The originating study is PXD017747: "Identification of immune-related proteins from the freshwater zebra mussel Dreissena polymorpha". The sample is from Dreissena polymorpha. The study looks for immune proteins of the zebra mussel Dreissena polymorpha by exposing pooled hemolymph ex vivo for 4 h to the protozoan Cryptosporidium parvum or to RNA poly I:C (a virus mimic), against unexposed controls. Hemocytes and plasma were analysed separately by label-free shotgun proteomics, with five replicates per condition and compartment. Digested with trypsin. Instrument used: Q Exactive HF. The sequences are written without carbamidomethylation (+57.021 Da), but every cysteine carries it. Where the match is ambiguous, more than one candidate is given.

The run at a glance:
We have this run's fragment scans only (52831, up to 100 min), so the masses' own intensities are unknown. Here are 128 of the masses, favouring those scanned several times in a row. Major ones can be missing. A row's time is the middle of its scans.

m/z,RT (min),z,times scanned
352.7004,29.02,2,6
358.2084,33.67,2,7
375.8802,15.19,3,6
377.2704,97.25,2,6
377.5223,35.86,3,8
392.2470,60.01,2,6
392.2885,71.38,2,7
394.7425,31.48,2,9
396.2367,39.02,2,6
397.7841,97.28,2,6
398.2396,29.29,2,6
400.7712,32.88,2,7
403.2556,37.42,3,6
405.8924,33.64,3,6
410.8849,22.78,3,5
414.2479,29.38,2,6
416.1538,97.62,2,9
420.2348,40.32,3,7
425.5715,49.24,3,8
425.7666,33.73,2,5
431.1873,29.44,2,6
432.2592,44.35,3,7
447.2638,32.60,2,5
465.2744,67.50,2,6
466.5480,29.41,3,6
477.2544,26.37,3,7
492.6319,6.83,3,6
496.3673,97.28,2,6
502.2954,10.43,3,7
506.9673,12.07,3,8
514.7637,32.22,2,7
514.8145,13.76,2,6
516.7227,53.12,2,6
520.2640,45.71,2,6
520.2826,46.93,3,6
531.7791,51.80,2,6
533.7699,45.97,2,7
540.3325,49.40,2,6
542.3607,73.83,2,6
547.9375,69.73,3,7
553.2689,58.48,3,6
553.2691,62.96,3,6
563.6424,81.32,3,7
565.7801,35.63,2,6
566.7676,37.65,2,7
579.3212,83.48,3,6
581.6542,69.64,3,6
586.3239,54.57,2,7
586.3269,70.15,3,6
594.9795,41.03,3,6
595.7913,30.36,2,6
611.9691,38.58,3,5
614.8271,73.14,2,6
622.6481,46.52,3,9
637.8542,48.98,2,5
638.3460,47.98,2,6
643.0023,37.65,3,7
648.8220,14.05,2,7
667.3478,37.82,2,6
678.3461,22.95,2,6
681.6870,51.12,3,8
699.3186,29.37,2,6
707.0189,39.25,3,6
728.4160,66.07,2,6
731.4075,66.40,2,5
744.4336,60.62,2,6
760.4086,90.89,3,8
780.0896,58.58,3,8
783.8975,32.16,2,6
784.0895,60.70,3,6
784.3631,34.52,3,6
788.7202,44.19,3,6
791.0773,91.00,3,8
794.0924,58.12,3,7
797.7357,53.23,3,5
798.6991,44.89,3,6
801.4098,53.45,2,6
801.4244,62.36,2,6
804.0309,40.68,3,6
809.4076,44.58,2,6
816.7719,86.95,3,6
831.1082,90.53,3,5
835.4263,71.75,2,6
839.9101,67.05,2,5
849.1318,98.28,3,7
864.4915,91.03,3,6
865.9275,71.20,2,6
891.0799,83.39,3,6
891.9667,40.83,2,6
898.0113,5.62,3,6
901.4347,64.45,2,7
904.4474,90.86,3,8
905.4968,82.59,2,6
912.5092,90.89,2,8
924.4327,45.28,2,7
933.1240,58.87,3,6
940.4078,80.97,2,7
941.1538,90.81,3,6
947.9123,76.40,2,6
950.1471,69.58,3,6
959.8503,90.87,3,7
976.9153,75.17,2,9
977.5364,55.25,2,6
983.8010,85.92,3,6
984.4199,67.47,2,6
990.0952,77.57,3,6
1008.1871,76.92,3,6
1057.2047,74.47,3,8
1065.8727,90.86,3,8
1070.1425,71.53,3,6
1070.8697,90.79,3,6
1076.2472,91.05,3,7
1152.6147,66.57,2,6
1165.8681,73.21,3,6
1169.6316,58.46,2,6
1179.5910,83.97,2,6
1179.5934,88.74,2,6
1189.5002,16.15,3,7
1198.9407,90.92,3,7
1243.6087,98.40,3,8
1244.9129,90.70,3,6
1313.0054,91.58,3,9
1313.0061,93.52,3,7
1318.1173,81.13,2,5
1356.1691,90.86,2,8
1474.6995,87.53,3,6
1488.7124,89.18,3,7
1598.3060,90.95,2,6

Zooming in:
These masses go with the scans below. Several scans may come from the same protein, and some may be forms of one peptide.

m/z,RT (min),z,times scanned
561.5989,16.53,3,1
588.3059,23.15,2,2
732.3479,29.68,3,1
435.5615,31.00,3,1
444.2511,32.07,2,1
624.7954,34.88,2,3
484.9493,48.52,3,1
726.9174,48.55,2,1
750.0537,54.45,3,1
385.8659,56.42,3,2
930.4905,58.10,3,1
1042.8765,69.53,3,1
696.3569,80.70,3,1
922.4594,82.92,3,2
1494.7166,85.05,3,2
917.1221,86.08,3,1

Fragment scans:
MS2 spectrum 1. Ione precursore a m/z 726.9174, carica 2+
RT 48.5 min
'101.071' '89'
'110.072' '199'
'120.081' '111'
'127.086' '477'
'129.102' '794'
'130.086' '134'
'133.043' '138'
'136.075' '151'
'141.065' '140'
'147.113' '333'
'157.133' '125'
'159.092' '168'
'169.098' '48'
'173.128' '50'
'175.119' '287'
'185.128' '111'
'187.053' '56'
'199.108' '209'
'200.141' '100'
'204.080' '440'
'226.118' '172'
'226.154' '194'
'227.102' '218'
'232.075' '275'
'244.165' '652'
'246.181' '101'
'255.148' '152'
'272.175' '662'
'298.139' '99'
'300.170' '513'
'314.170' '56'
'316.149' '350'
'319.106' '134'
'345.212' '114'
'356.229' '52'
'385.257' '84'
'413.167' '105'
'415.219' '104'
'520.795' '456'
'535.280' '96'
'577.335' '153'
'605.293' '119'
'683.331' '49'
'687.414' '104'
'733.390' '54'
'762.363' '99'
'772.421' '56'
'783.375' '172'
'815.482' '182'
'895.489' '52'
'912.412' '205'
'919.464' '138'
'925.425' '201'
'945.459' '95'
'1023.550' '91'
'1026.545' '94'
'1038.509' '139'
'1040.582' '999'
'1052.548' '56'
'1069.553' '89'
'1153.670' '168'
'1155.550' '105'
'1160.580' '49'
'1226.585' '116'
Peak identities:
175.119 → y1 +R
385.257 → y3 +PL
687.414 → y6 +SSK
1040.582 → y9 +PQQ
520.795 → y9 2+
1153.670 → y10 +L
577.335 → y10 2+
300.170 → b2 +WL
1023.550 → y9-NH3
272.175 → a2
101.071 → imm Q
159.092 → imm W
Likeliest peptide: WLLPQQSSKPLR
Estimated confidence: very strong
Lower-ranked matches: -
From: Pleckstrin homology domain-containing family F member 2 (DPMN_015284, A0A9D4S3H6)

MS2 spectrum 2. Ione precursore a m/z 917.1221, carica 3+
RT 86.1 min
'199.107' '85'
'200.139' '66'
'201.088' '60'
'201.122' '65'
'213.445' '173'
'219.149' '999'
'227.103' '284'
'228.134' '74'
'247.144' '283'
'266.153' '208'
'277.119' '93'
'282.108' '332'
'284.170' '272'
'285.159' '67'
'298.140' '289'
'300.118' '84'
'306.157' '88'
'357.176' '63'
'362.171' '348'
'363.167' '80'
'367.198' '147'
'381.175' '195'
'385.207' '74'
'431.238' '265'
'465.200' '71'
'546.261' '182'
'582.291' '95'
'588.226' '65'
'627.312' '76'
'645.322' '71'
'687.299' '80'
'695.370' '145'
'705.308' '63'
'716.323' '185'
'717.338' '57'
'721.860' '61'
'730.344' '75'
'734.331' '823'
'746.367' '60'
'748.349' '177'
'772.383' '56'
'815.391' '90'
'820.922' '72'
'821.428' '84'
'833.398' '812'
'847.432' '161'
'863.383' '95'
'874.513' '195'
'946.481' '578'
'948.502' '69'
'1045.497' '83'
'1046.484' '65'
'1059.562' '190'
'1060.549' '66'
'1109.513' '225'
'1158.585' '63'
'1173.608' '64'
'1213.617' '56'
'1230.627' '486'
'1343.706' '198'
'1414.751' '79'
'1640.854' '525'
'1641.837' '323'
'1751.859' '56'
Peak identities:
284.170 → y2 +HK
431.238 → y3 +F
734.331 → y6 +GMD
946.481 → y8 +IV
1059.562 → y9 +L
1173.608 → y10 +N
1230.627 → y11 +G
1343.706 → y12 +L
1414.751 → y13 +A
1640.854 → y15 +PE
820.922 → y15 2+
247.144 → b2 +FV
362.171 → b3 +D
546.261 → b5 +PS
645.322 → b6 +V
746.367 → b7 +T
833.398 → b8 +S
1109.513 → b10 +FE
716.323 → y6-H2O
1213.617 → y11-NH3
1751.859 → y16-H2O
627.312 → b6-H2O
815.391 → b8-H2O
219.149 → a2
199.107 → int. EP-CO
200.139 → int. NL-CO
201.088 → int. EA
201.122 → int. VT
227.103 → int. EP
228.134 → int. NL
277.119 → int. FE
282.108 → int. DPS-H2O
298.140 → int. PEA
300.118 → int. DPS
385.207 → int. PSVT
465.200 → int. TSFE
582.291 → int. PEALGN
821.428 → y15 2+ 13C
Likeliest peptide: FVDPSVTSFEPEALGNLIVGMDFHK
Estimated confidence: very strong
Lower-ranked matches: -
From: Calcium/calmodulin-dependent protein kinase II association-domain domain-containing protein (DPMN_037043, A0A9D4MBW7)

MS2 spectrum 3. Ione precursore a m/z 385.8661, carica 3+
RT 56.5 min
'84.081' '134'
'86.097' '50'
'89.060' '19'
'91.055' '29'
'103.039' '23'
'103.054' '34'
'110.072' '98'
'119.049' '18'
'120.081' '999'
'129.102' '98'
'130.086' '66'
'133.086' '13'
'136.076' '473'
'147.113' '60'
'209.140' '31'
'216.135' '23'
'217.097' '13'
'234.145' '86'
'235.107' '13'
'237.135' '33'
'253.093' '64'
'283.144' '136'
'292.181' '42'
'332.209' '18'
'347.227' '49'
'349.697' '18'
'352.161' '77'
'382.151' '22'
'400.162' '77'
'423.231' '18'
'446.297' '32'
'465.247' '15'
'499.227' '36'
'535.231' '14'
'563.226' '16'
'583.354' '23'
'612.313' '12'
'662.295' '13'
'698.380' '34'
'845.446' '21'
Peak identities:
147.113 → y1 +K
234.145 → y2 +S
347.227 → y3 +L
446.297 → y4 +V
583.354 → y5 +H
292.181 → y5 2+
698.380 → y6 +D
349.697 → y6 2+
845.446 → y7 +F
423.231 → y7 2+
129.102 → y1-H2O
130.086 → y1-NH3
216.135 → y2-H2O
283.144 → a2
209.140 → int. HV-CO
237.135 → int. HV
253.093 → int. DH
352.161 → int. DHV
400.162 → int. FDH
465.247 → int. DHVL
499.227 → int. FDHV
563.226 → int. YFDH
84.081 → imm K-NH3
86.097 → imm L/I
110.072 → imm H
120.081 → imm F
136.076 → imm Y
Likeliest peptide: FYFDHVLSK
Estimated confidence: very strong
Lower-ranked matches: -
From: Calcium/calmodulin-dependent protein kinase II association-domain domain-containing protein (DPMN_037043, A0A9D4MBW7)

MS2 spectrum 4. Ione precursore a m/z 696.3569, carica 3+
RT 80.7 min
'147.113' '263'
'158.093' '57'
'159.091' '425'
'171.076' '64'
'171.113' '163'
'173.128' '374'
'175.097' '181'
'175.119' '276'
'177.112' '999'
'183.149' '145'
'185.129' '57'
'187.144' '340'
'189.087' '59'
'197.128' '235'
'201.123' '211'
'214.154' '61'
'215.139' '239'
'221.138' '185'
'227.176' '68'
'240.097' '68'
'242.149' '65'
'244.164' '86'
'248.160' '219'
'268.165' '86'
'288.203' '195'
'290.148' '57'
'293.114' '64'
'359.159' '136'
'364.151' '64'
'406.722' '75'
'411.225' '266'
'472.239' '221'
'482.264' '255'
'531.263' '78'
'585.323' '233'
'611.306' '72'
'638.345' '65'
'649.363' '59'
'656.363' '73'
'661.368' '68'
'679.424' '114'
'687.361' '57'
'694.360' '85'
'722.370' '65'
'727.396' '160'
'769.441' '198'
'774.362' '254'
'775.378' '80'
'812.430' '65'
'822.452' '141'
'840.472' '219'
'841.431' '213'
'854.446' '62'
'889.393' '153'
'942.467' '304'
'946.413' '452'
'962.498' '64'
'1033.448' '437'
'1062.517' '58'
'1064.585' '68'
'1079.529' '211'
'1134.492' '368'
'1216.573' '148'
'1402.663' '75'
Peak identities:
147.113 → y1 +K
248.160 → y2 +T
411.225 → y3 +Y
482.264 → y4 +A
611.306 → y5 +E
774.362 → y6 +Y
889.393 → y7 +D
946.413 → y8 +G
1033.448 → y9 +S
1134.492 → y10 +T
215.139 → b2 +LT
472.239 → b4 +EQ
585.323 → b5 +L
769.441 → b7 +IA
197.128 → b2-H2O
187.144 → a2
171.076 → int. TS-H2O
185.129 → int. IA
189.087 → int. TS
214.154 → int. QL-CO
227.176 → int. LI
242.149 → int. QL
293.114 → int. YE
364.151 → int. YEA
Likeliest peptide: LTEQLIAAITSGDYEAYTK
Estimated confidence: very strong
Lower-ranked matches: -
From: Calcium/calmodulin-dependent protein kinase II association-domain domain-containing protein (DPMN_037043, A0A9D4MBW7)

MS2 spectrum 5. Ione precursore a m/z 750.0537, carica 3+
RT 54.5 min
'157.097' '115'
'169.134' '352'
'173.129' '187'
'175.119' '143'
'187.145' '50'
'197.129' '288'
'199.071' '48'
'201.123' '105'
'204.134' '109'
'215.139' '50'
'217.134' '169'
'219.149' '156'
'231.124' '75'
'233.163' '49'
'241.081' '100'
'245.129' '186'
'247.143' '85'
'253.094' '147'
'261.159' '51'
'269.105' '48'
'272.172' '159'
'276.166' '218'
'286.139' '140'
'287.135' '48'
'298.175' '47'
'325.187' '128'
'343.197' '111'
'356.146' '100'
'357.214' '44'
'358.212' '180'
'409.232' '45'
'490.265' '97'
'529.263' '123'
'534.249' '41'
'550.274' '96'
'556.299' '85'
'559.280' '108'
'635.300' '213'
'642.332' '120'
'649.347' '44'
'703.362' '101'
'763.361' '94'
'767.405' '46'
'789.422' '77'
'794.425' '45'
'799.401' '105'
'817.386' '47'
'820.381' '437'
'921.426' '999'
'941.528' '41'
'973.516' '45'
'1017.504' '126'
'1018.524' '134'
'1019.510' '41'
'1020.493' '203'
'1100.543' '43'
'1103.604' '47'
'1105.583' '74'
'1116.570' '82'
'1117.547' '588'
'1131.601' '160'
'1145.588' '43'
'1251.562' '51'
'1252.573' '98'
Peak identities:
175.119 → y1 +R
276.166 → y2 +T
534.249 → y4 +EE
635.300 → y5 +T
763.361 → y6 +Q
820.381 → y7 +G
921.426 → y8 +T
1020.493 → y9 +V
1117.547 → y10 +P
559.280 → y10 2+
1017.504 → y18 2+
215.139 → b2 +LT
343.197 → b3 +Q
490.265 → b4 +F
1018.524 → b9
1131.601 → b10 +L
550.274 → y10-H2O 2+
197.129 → b2-H2O
325.187 → b3-H2O
187.145 → a2
1103.604 → a10
173.129 → int. VT-CO
201.123 → int. VT
233.163 → int. FI-CO
261.159 → int. FI
286.139 → int. DGL
287.135 → int. TGQ
298.175 → int. PVT
357.214 → int. IDK
Likeliest peptide: LTQFIDKDGLPVTGQTEETR
Estimated confidence: very strong
Lower-ranked matches: -
From: Calcium/calmodulin-dependent protein kinase II association-domain domain-containing protein (DPMN_037043, A0A9D4MBW7)

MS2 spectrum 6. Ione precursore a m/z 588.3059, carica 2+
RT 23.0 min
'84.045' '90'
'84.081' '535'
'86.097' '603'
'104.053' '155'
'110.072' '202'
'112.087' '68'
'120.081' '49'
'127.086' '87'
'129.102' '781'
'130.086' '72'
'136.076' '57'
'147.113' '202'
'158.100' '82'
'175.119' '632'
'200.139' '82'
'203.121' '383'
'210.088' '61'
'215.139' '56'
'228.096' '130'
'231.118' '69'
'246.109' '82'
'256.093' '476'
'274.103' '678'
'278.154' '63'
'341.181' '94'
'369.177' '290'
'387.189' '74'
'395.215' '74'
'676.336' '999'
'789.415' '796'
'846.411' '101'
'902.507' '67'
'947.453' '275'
Peak identities: none
Likeliest peptide: unknown

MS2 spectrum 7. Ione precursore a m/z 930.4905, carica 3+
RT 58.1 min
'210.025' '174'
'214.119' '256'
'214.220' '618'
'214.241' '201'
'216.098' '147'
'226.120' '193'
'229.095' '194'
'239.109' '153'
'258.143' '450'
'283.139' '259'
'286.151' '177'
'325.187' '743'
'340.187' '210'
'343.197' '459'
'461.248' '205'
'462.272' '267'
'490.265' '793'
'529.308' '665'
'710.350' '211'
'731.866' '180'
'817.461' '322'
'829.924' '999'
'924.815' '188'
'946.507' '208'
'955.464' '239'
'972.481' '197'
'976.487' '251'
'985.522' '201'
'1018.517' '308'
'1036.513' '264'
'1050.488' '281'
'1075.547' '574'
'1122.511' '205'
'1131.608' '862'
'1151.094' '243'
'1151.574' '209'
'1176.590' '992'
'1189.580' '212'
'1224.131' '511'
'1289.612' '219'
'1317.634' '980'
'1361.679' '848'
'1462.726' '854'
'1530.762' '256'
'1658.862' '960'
Against scan 5, this peptide measures about 541.31 Da heavier. The peaks in common include scan 5's b3, b4, b9 and b10. Shifted by that mass: that scan's y2 to 817.461 (y6 here), y4 to 1075.547 (y8 here), y5 to 1176.590 (y9 here), y7 to 1361.679 (y11 here), y8 to 1462.726 (y12 here).
Peak identities:
461.248 → y3 +WQK
817.461 → y6 +TRV
946.507 → y7 +E
1075.547 → y8 +E
1176.590 → y9 +T
1361.679 → y11 +GQ
1462.726 → y12 +T
731.866 → y12 2+
1658.862 → y14 +PV
829.924 → y14 2+
972.481 → y17 2+ +DGL
1224.131 → y21 2+
343.197 → b3 +LTQ
490.265 → b4 +F
1018.517 → b9
1131.608 → b10 +L
258.143 → y2-NH3
325.187 → b3-H2O
462.272 → a4
924.815 → precursor-NH3 3+
Likeliest peptide: LTQFIDKDGLPVTGQTEETRVWQK
Estimated confidence: very strong
Lower-ranked matches: -
From: Calcium/calmodulin-dependent protein kinase II association-domain domain-containing protein (DPMN_037043, A0A9D4MBW7)

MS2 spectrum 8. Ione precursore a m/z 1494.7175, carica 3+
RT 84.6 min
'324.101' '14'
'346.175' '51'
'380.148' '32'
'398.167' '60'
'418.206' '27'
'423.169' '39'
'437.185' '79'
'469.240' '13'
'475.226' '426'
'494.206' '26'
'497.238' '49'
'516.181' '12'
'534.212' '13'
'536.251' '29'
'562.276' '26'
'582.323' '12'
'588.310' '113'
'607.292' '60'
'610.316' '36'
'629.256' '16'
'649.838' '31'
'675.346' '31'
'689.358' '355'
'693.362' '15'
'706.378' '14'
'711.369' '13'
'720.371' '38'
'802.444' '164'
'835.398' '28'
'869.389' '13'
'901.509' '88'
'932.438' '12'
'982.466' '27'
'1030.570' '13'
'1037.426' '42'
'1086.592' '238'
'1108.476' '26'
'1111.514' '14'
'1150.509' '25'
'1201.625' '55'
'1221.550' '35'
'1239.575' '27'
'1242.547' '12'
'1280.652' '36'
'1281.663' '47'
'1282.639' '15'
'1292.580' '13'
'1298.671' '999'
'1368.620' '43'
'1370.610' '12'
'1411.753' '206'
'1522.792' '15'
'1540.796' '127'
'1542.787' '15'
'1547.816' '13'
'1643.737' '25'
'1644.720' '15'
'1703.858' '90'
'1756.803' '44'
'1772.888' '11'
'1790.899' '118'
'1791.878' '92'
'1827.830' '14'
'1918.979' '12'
Peak identities: none
Likeliest peptide: none found

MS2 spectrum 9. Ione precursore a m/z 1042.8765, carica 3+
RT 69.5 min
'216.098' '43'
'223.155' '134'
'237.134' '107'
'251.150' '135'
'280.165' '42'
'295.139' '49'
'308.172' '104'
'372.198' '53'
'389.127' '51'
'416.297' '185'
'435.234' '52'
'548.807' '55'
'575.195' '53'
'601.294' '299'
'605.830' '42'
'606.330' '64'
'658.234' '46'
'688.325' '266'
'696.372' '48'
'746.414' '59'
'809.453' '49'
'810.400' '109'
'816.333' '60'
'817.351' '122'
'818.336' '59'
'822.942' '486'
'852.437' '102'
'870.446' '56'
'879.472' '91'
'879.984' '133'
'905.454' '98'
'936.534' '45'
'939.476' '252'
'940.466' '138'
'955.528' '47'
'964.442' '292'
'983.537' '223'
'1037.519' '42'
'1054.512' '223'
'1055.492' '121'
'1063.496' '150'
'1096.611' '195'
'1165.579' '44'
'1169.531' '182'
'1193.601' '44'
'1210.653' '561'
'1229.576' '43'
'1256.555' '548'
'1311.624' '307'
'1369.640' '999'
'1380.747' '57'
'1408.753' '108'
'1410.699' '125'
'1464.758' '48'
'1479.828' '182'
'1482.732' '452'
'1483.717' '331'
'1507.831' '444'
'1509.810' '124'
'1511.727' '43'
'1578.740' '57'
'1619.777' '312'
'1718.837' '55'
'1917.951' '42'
Peak identities:
852.437 → y7
939.476 → y8 +S
1054.512 → y9 +D
1169.531 → y10 +D
1256.555 → y11 +S
1369.640 → y12 +L
1482.732 → y13 +I
1619.777 → y14 +H
810.400 → y14 2+
1718.837 → y15 +V
216.098 → b2 +NT
372.198 → b3 +R
870.446 → b8
983.537 → b9 +I
1096.611 → b10 +L
548.807 → b10 2+
1210.653 → b11 +N
605.830 → b11 2+
1408.753 → b13 +PT
1507.831 → b14 +V
822.942 → b15 2+ +H
879.472 → b16 2+ +I
696.372 → b13-NH3 2+
955.528 → a9
1479.828 → a14
223.155 → int. HI-CO
237.134 → int. VH
251.150 → int. HI
389.127 → int. DDSA
435.234 → int. PTVH
Likeliest peptide: NTRPVNTSILNPTVHILSDDSACIAYVR
Estimated confidence: very strong
Lower-ranked matches: -
From: Calcium/calmodulin-dependent protein kinase II association-domain domain-containing protein (DPMN_037043, A0A9D4MBW7)

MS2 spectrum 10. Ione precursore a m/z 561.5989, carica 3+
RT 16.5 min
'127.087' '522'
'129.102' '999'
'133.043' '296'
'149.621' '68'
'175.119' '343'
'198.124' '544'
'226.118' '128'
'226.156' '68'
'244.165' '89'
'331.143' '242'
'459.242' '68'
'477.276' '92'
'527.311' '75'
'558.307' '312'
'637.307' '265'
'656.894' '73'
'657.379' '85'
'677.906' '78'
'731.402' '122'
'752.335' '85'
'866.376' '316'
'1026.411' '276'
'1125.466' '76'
Peak identities:
175.119 → y1 +R
477.276 → y4 +SSK
637.307 → y5 +C
752.335 → y6 +D
866.376 → y7 +N
1026.411 → y8 +C
1125.466 → y9 +V
459.242 → b4
558.307 → b5 +V
657.379 → b6 +V
331.143 → int. CGL
133.043 → imm C(cam)
Likeliest peptide: KCGLVVCNDCSSKR
Estimated confidence: very strong
Lower-ranked matches: -
From: Pleckstrin homology domain-containing family F member 2 (DPMN_015284, A0A9D4S3H6)

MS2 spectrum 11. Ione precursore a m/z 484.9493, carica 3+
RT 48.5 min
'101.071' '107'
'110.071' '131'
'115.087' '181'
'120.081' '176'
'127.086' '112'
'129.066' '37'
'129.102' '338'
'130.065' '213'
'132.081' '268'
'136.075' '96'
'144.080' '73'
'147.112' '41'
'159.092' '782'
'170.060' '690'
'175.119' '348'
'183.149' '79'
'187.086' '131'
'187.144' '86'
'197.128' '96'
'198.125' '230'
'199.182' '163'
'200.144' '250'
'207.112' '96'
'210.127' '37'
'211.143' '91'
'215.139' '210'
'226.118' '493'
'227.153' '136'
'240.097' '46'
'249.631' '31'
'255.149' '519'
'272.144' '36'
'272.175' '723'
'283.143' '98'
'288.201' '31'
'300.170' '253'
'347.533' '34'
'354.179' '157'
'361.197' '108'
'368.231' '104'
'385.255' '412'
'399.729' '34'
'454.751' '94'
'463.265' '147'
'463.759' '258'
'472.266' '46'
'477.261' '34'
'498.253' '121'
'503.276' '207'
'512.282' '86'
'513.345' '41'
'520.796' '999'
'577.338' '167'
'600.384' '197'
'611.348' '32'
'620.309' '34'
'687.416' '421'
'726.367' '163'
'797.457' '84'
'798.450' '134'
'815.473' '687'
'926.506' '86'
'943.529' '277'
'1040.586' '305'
The same neutral mass as scan 1, in a different charge state and at about the same time. Shared peaks include that scan's b2, y1, y3, y6, y9, y9 2+ and y10 2+.
Peak identities:
175.119 → y1 +R
288.201 → y2 +L
385.255 → y3 +P
513.345 → y4 +K
600.384 → y5 +S
687.416 → y6 +S
815.473 → y7 +Q
943.529 → y8 +Q
472.266 → y8 2+
1040.586 → y9 +P
520.796 → y9 2+
347.533 → y9 3+
577.338 → y10 2+ +L
300.170 → b2 +WL
368.231 → y3-NH3
797.457 → y7-H2O
798.450 → y7-NH3
399.729 → y7-NH3 2+
926.506 → y8-NH3
463.265 → y8-H2O 2+
463.759 → y8-NH3 2+
512.282 → y9-NH3 2+
272.175 → a2
183.149 → int. LP-CO
198.125 → int. PQ-CO
211.143 → int. LP
226.118 → int. PQ
354.179 → int. PQQ
101.071 → imm Q
159.092 → imm W
Likeliest peptide: WLLPQQSSKPLR
Estimated confidence: very strong
Lower-ranked matches: -
From: Pleckstrin homology domain-containing family F member 2 (DPMN_015284, A0A9D4S3H6)

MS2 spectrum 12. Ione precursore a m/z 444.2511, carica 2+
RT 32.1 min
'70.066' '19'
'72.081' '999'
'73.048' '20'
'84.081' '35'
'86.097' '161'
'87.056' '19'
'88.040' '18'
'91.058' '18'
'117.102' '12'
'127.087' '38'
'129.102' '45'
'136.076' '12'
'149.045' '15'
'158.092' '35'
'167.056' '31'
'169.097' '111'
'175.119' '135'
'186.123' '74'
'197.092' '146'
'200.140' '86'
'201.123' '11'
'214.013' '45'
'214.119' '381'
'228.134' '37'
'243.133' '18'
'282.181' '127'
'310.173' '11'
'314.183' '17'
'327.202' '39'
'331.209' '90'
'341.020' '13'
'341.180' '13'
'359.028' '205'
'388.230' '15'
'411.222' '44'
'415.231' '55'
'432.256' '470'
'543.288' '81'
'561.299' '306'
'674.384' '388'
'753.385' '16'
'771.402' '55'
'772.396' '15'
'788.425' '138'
Peak identities:
175.119 → y1 +R
331.209 → y3 +GV
432.256 → y4 +T
561.299 → y5 +E
674.384 → y6 +L
788.425 → y7 +N
214.119 → b2 +VN
327.202 → b3 +L
158.092 → y1-NH3
314.183 → y3-NH3
415.231 → y4-NH3
543.288 → y5-H2O
771.402 → y7-NH3
197.092 → b2-NH3
310.173 → b3-NH3
186.123 → a2
200.140 → int. NL-CO
228.134 → int. NL
243.133 → int. LE
72.081 → imm V
86.097 → imm L/I
87.056 → imm N
Likeliest peptide: VNLETGVR
Estimated confidence: very strong
Lower-ranked matches: -
From: NTR domain-containing protein (DPMN_172131, A0A9D4E2J1)

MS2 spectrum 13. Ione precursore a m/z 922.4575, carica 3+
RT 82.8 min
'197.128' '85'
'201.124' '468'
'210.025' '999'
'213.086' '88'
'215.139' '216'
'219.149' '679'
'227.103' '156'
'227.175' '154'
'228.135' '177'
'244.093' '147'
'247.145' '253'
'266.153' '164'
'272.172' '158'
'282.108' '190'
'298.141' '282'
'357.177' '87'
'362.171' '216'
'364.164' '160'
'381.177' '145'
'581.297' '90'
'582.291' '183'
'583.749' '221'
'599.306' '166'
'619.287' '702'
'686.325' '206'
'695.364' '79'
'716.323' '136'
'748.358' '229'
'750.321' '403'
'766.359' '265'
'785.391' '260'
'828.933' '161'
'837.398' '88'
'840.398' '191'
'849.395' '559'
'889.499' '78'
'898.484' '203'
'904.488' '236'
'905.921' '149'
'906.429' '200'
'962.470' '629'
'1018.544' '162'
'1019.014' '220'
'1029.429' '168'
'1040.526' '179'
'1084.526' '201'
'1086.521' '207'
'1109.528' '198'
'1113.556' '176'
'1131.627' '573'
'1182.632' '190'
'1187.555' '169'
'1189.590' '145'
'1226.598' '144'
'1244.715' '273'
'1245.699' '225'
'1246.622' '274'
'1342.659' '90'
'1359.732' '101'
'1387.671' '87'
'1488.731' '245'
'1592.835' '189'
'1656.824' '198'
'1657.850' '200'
Compared with scan 2, this peptide measures about 16.01 Da heavier. Shared peaks include that scan's b2, b3 and b10. Shifted by that mass: that scan's y6 to 750.321, y8 to 962.470, y10 to 1189.590, y11 to 1246.622, y12 to 1359.732.
Peak identities:
750.321 → y6
849.395 → y7 +V
962.470 → y8 +I
1189.590 → y10 +NL
1246.622 → y11 +G
1359.732 → y12 +L
1656.824 → y15 +PEA
828.933 → y15 2+
247.145 → b2 +FV
362.171 → b3 +D
1109.528 → b10
686.325 → y6-CH4SO
785.391 → y7-CH4SO
1182.632 → y11-CH4SO
1342.659 → y12-NH3
1592.835 → y15-CH4SO
219.149 → a2
298.141 → int. PEA
582.291 → int. PEALGN
Likeliest peptide: FVDPSVTSFEPEALGNLIVGM[Oxidation]DFHK
Estimated confidence: strong
Lower-ranked matches: -
From: Calcium/calmodulin-dependent protein kinase II association-domain domain-containing protein (DPMN_037043, A0A9D4MBW7)

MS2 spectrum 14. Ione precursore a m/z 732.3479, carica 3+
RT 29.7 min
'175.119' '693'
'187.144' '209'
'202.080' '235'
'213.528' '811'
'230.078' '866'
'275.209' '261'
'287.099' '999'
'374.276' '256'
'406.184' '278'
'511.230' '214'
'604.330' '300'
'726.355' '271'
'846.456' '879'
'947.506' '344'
Peak identities:
275.209 → y2 +KK
374.276 → y3 +V
604.330 → y5 +DD
846.456 → y7 +IE
947.506 → y8 +T
726.355 → y13 2+
230.078 → b2 +ND
287.099 → b3 +G
202.080 → a2
Likeliest peptide: NDGIKESTDSSNTIEDDVKK
Estimated confidence: strong
Lower-ranked matches: -
From: Calcium/calmodulin-dependent protein kinase II association-domain domain-containing protein (DPMN_037043, A0A9D4MBW7)

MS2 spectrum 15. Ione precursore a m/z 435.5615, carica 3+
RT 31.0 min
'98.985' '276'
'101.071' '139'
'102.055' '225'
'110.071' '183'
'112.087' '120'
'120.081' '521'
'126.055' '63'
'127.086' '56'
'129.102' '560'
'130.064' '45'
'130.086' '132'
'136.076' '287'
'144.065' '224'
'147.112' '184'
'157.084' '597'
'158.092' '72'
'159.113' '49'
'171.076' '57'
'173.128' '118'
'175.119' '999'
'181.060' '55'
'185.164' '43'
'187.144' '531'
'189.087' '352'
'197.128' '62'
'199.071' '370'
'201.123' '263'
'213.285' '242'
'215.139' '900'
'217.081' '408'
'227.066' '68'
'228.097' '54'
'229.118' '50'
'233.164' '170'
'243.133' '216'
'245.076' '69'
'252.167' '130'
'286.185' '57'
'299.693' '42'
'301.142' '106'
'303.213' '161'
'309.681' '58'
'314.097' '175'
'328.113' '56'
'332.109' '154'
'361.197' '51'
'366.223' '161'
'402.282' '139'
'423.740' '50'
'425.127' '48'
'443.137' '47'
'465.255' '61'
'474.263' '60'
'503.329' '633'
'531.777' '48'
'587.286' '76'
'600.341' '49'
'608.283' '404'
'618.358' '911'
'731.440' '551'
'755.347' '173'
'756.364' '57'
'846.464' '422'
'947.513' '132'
Peak identities:
175.119 → y1 +R
303.213 → y2 +K
402.282 → y3 +V
503.329 → y4 +T
252.167 → y4 2+
618.358 → y5 +D
309.681 → y5 2+
731.440 → y6 +L
366.223 → y6 2+
846.464 → y7 +D
423.740 → y7 2+
947.513 → y8 +T
474.263 → y8 2+
531.777 → y9 2+ +D
243.133 → b2 +LE
158.092 → y1-NH3
286.185 → y2-NH3
600.341 → y5-H2O
465.255 → y8-H2O 2+
587.286 → y10-H2O 2+
215.139 → a2
173.128 → int. TV-CO
189.087 → int. DT-CO
199.071 → int. DT-H2O
201.123 → int. TV
217.081 → int. DT
227.066 → int. ED-H2O
229.118 → int. DL
245.076 → int. ED
314.097 → int. DTD-H2O
332.109 → int. DTD
102.055 → imm E
112.087 → imm R-NH3
Likeliest peptide: LEDTDLDTVKR
Estimated confidence: moderate
Lower-ranked matches: -

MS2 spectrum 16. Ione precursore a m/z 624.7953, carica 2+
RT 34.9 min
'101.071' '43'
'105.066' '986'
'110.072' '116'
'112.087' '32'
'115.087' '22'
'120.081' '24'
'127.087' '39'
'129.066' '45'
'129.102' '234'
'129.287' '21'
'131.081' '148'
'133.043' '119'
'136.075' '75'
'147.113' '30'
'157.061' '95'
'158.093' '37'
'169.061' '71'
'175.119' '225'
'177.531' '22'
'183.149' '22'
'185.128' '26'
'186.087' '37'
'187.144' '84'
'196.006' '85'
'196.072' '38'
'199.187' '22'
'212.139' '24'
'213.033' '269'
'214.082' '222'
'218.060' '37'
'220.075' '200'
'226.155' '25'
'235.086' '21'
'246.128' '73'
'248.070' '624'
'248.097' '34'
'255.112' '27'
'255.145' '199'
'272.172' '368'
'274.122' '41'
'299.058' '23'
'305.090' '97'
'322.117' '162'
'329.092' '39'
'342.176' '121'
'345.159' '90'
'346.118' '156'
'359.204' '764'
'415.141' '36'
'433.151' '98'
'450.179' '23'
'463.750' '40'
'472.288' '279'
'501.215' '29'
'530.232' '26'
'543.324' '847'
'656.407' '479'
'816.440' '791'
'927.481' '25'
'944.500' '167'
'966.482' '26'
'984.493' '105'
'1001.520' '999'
Peak identities:
175.119 → y1 +R
272.172 → y2 +P
359.204 → y3 +S
472.288 → y4 +I
543.324 → y5 +A
656.407 → y6 +I
816.440 → y7 +C
944.500 → y8 +Q
1001.520 → y9 +G
248.070 → b2 +SC
305.090 → b3 +G
433.151 → b4 +Q
158.093 → y1-NH3
255.145 → y2-NH3
342.176 → y3-NH3
463.750 → y8-H2O 2+
984.493 → y9-NH3
415.141 → b4-H2O
220.075 → a2
185.128 → int. IA
186.087 → int. GQ
218.060 → int. CG
246.128 → int. CI-CO
274.122 → int. CI
345.159 → int. CIA
346.118 → int. CGQ
101.071 → imm Q
112.087 → imm R-NH3
133.043 → imm C(cam)
Likeliest peptide: SCGQCIAISPR
Estimated confidence: very strong
Lower-ranked matches: -
From: PSI domain-containing protein (DPMN_036767, A0A9D4MA14)

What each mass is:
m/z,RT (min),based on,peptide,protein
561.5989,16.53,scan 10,KCGLVVCNDCSSKR,Pleckstrin homology domain-containing family F member 2 (A0A9D4S3H6)
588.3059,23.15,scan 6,unknown,-
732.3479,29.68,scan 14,NDGIKESTDSSNTIEDDVKK,Calcium/calmodulin-dependent protein kinase II association-domain domain-containing protein (A0A9D4MBW7)
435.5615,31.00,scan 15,LEDTDLDTVKR (uncertain),-
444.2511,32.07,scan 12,VNLETGVR,NTR domain-containing protein (A0A9D4E2J1)
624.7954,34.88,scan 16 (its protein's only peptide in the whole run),SCGQCIAISPR,PSI domain-containing protein (A0A9D4MA14) (rests on one peptide)
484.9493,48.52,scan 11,WLLPQQSSKPLR,Pleckstrin homology domain-containing family F member 2 (A0A9D4S3H6)
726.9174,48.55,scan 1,WLLPQQSSKPLR,Pleckstrin homology domain-containing family F member 2 (A0A9D4S3H6)
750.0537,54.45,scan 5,LTQFIDKDGLPVTGQTEETR,Calcium/calmodulin-dependent protein kinase II association-domain domain-containing protein (A0A9D4MBW7)
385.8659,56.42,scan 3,FYFDHVLSK,Calcium/calmodulin-dependent protein kinase II association-domain domain-containing protein (A0A9D4MBW7)
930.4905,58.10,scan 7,LTQFIDKDGLPVTGQTEETRVWQK,Calcium/calmodulin-dependent protein kinase II association-domain domain-containing protein (A0A9D4MBW7)
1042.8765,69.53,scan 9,NTRPVNTSILNPTVHILSDDSACIAYVR,Calcium/calmodulin-dependent protein kinase II association-domain domain-containing protein (A0A9D4MBW7)
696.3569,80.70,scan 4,LTEQLIAAITSGDYEAYTK,Calcium/calmodulin-dependent protein kinase II association-domain domain-containing protein (A0A9D4MBW7)
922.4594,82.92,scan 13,FVDPSVTSFEPEALGNLIVGM[Oxidation]DFHK,Calcium/calmodulin-dependent protein kinase II association-domain domain-containing protein (A0A9D4MBW7)
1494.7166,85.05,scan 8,unknown,-
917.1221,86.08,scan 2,FVDPSVTSFEPEALGNLIVGMDFHK,Calcium/calmodulin-dependent protein kinase II association-domain domain-containing protein (A0A9D4MBW7)

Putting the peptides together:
- Scans 1, 10 and 11: 2 peptides of Pleckstrin homology domain-containing family F member 2 (DPMN_015284, A0A9D4S3H6). These scans cover residues 134-159 of its 183 residues.
- Scans 2, 3, 4, 5, 7, 9, 13 and 14: 7 peptides of Calcium/calmodulin-dependent protein kinase II association-domain domain-containing protein (DPMN_037043, A0A9D4MBW7). These scans cover residues 29-48 and 109-213 of its 234 residues.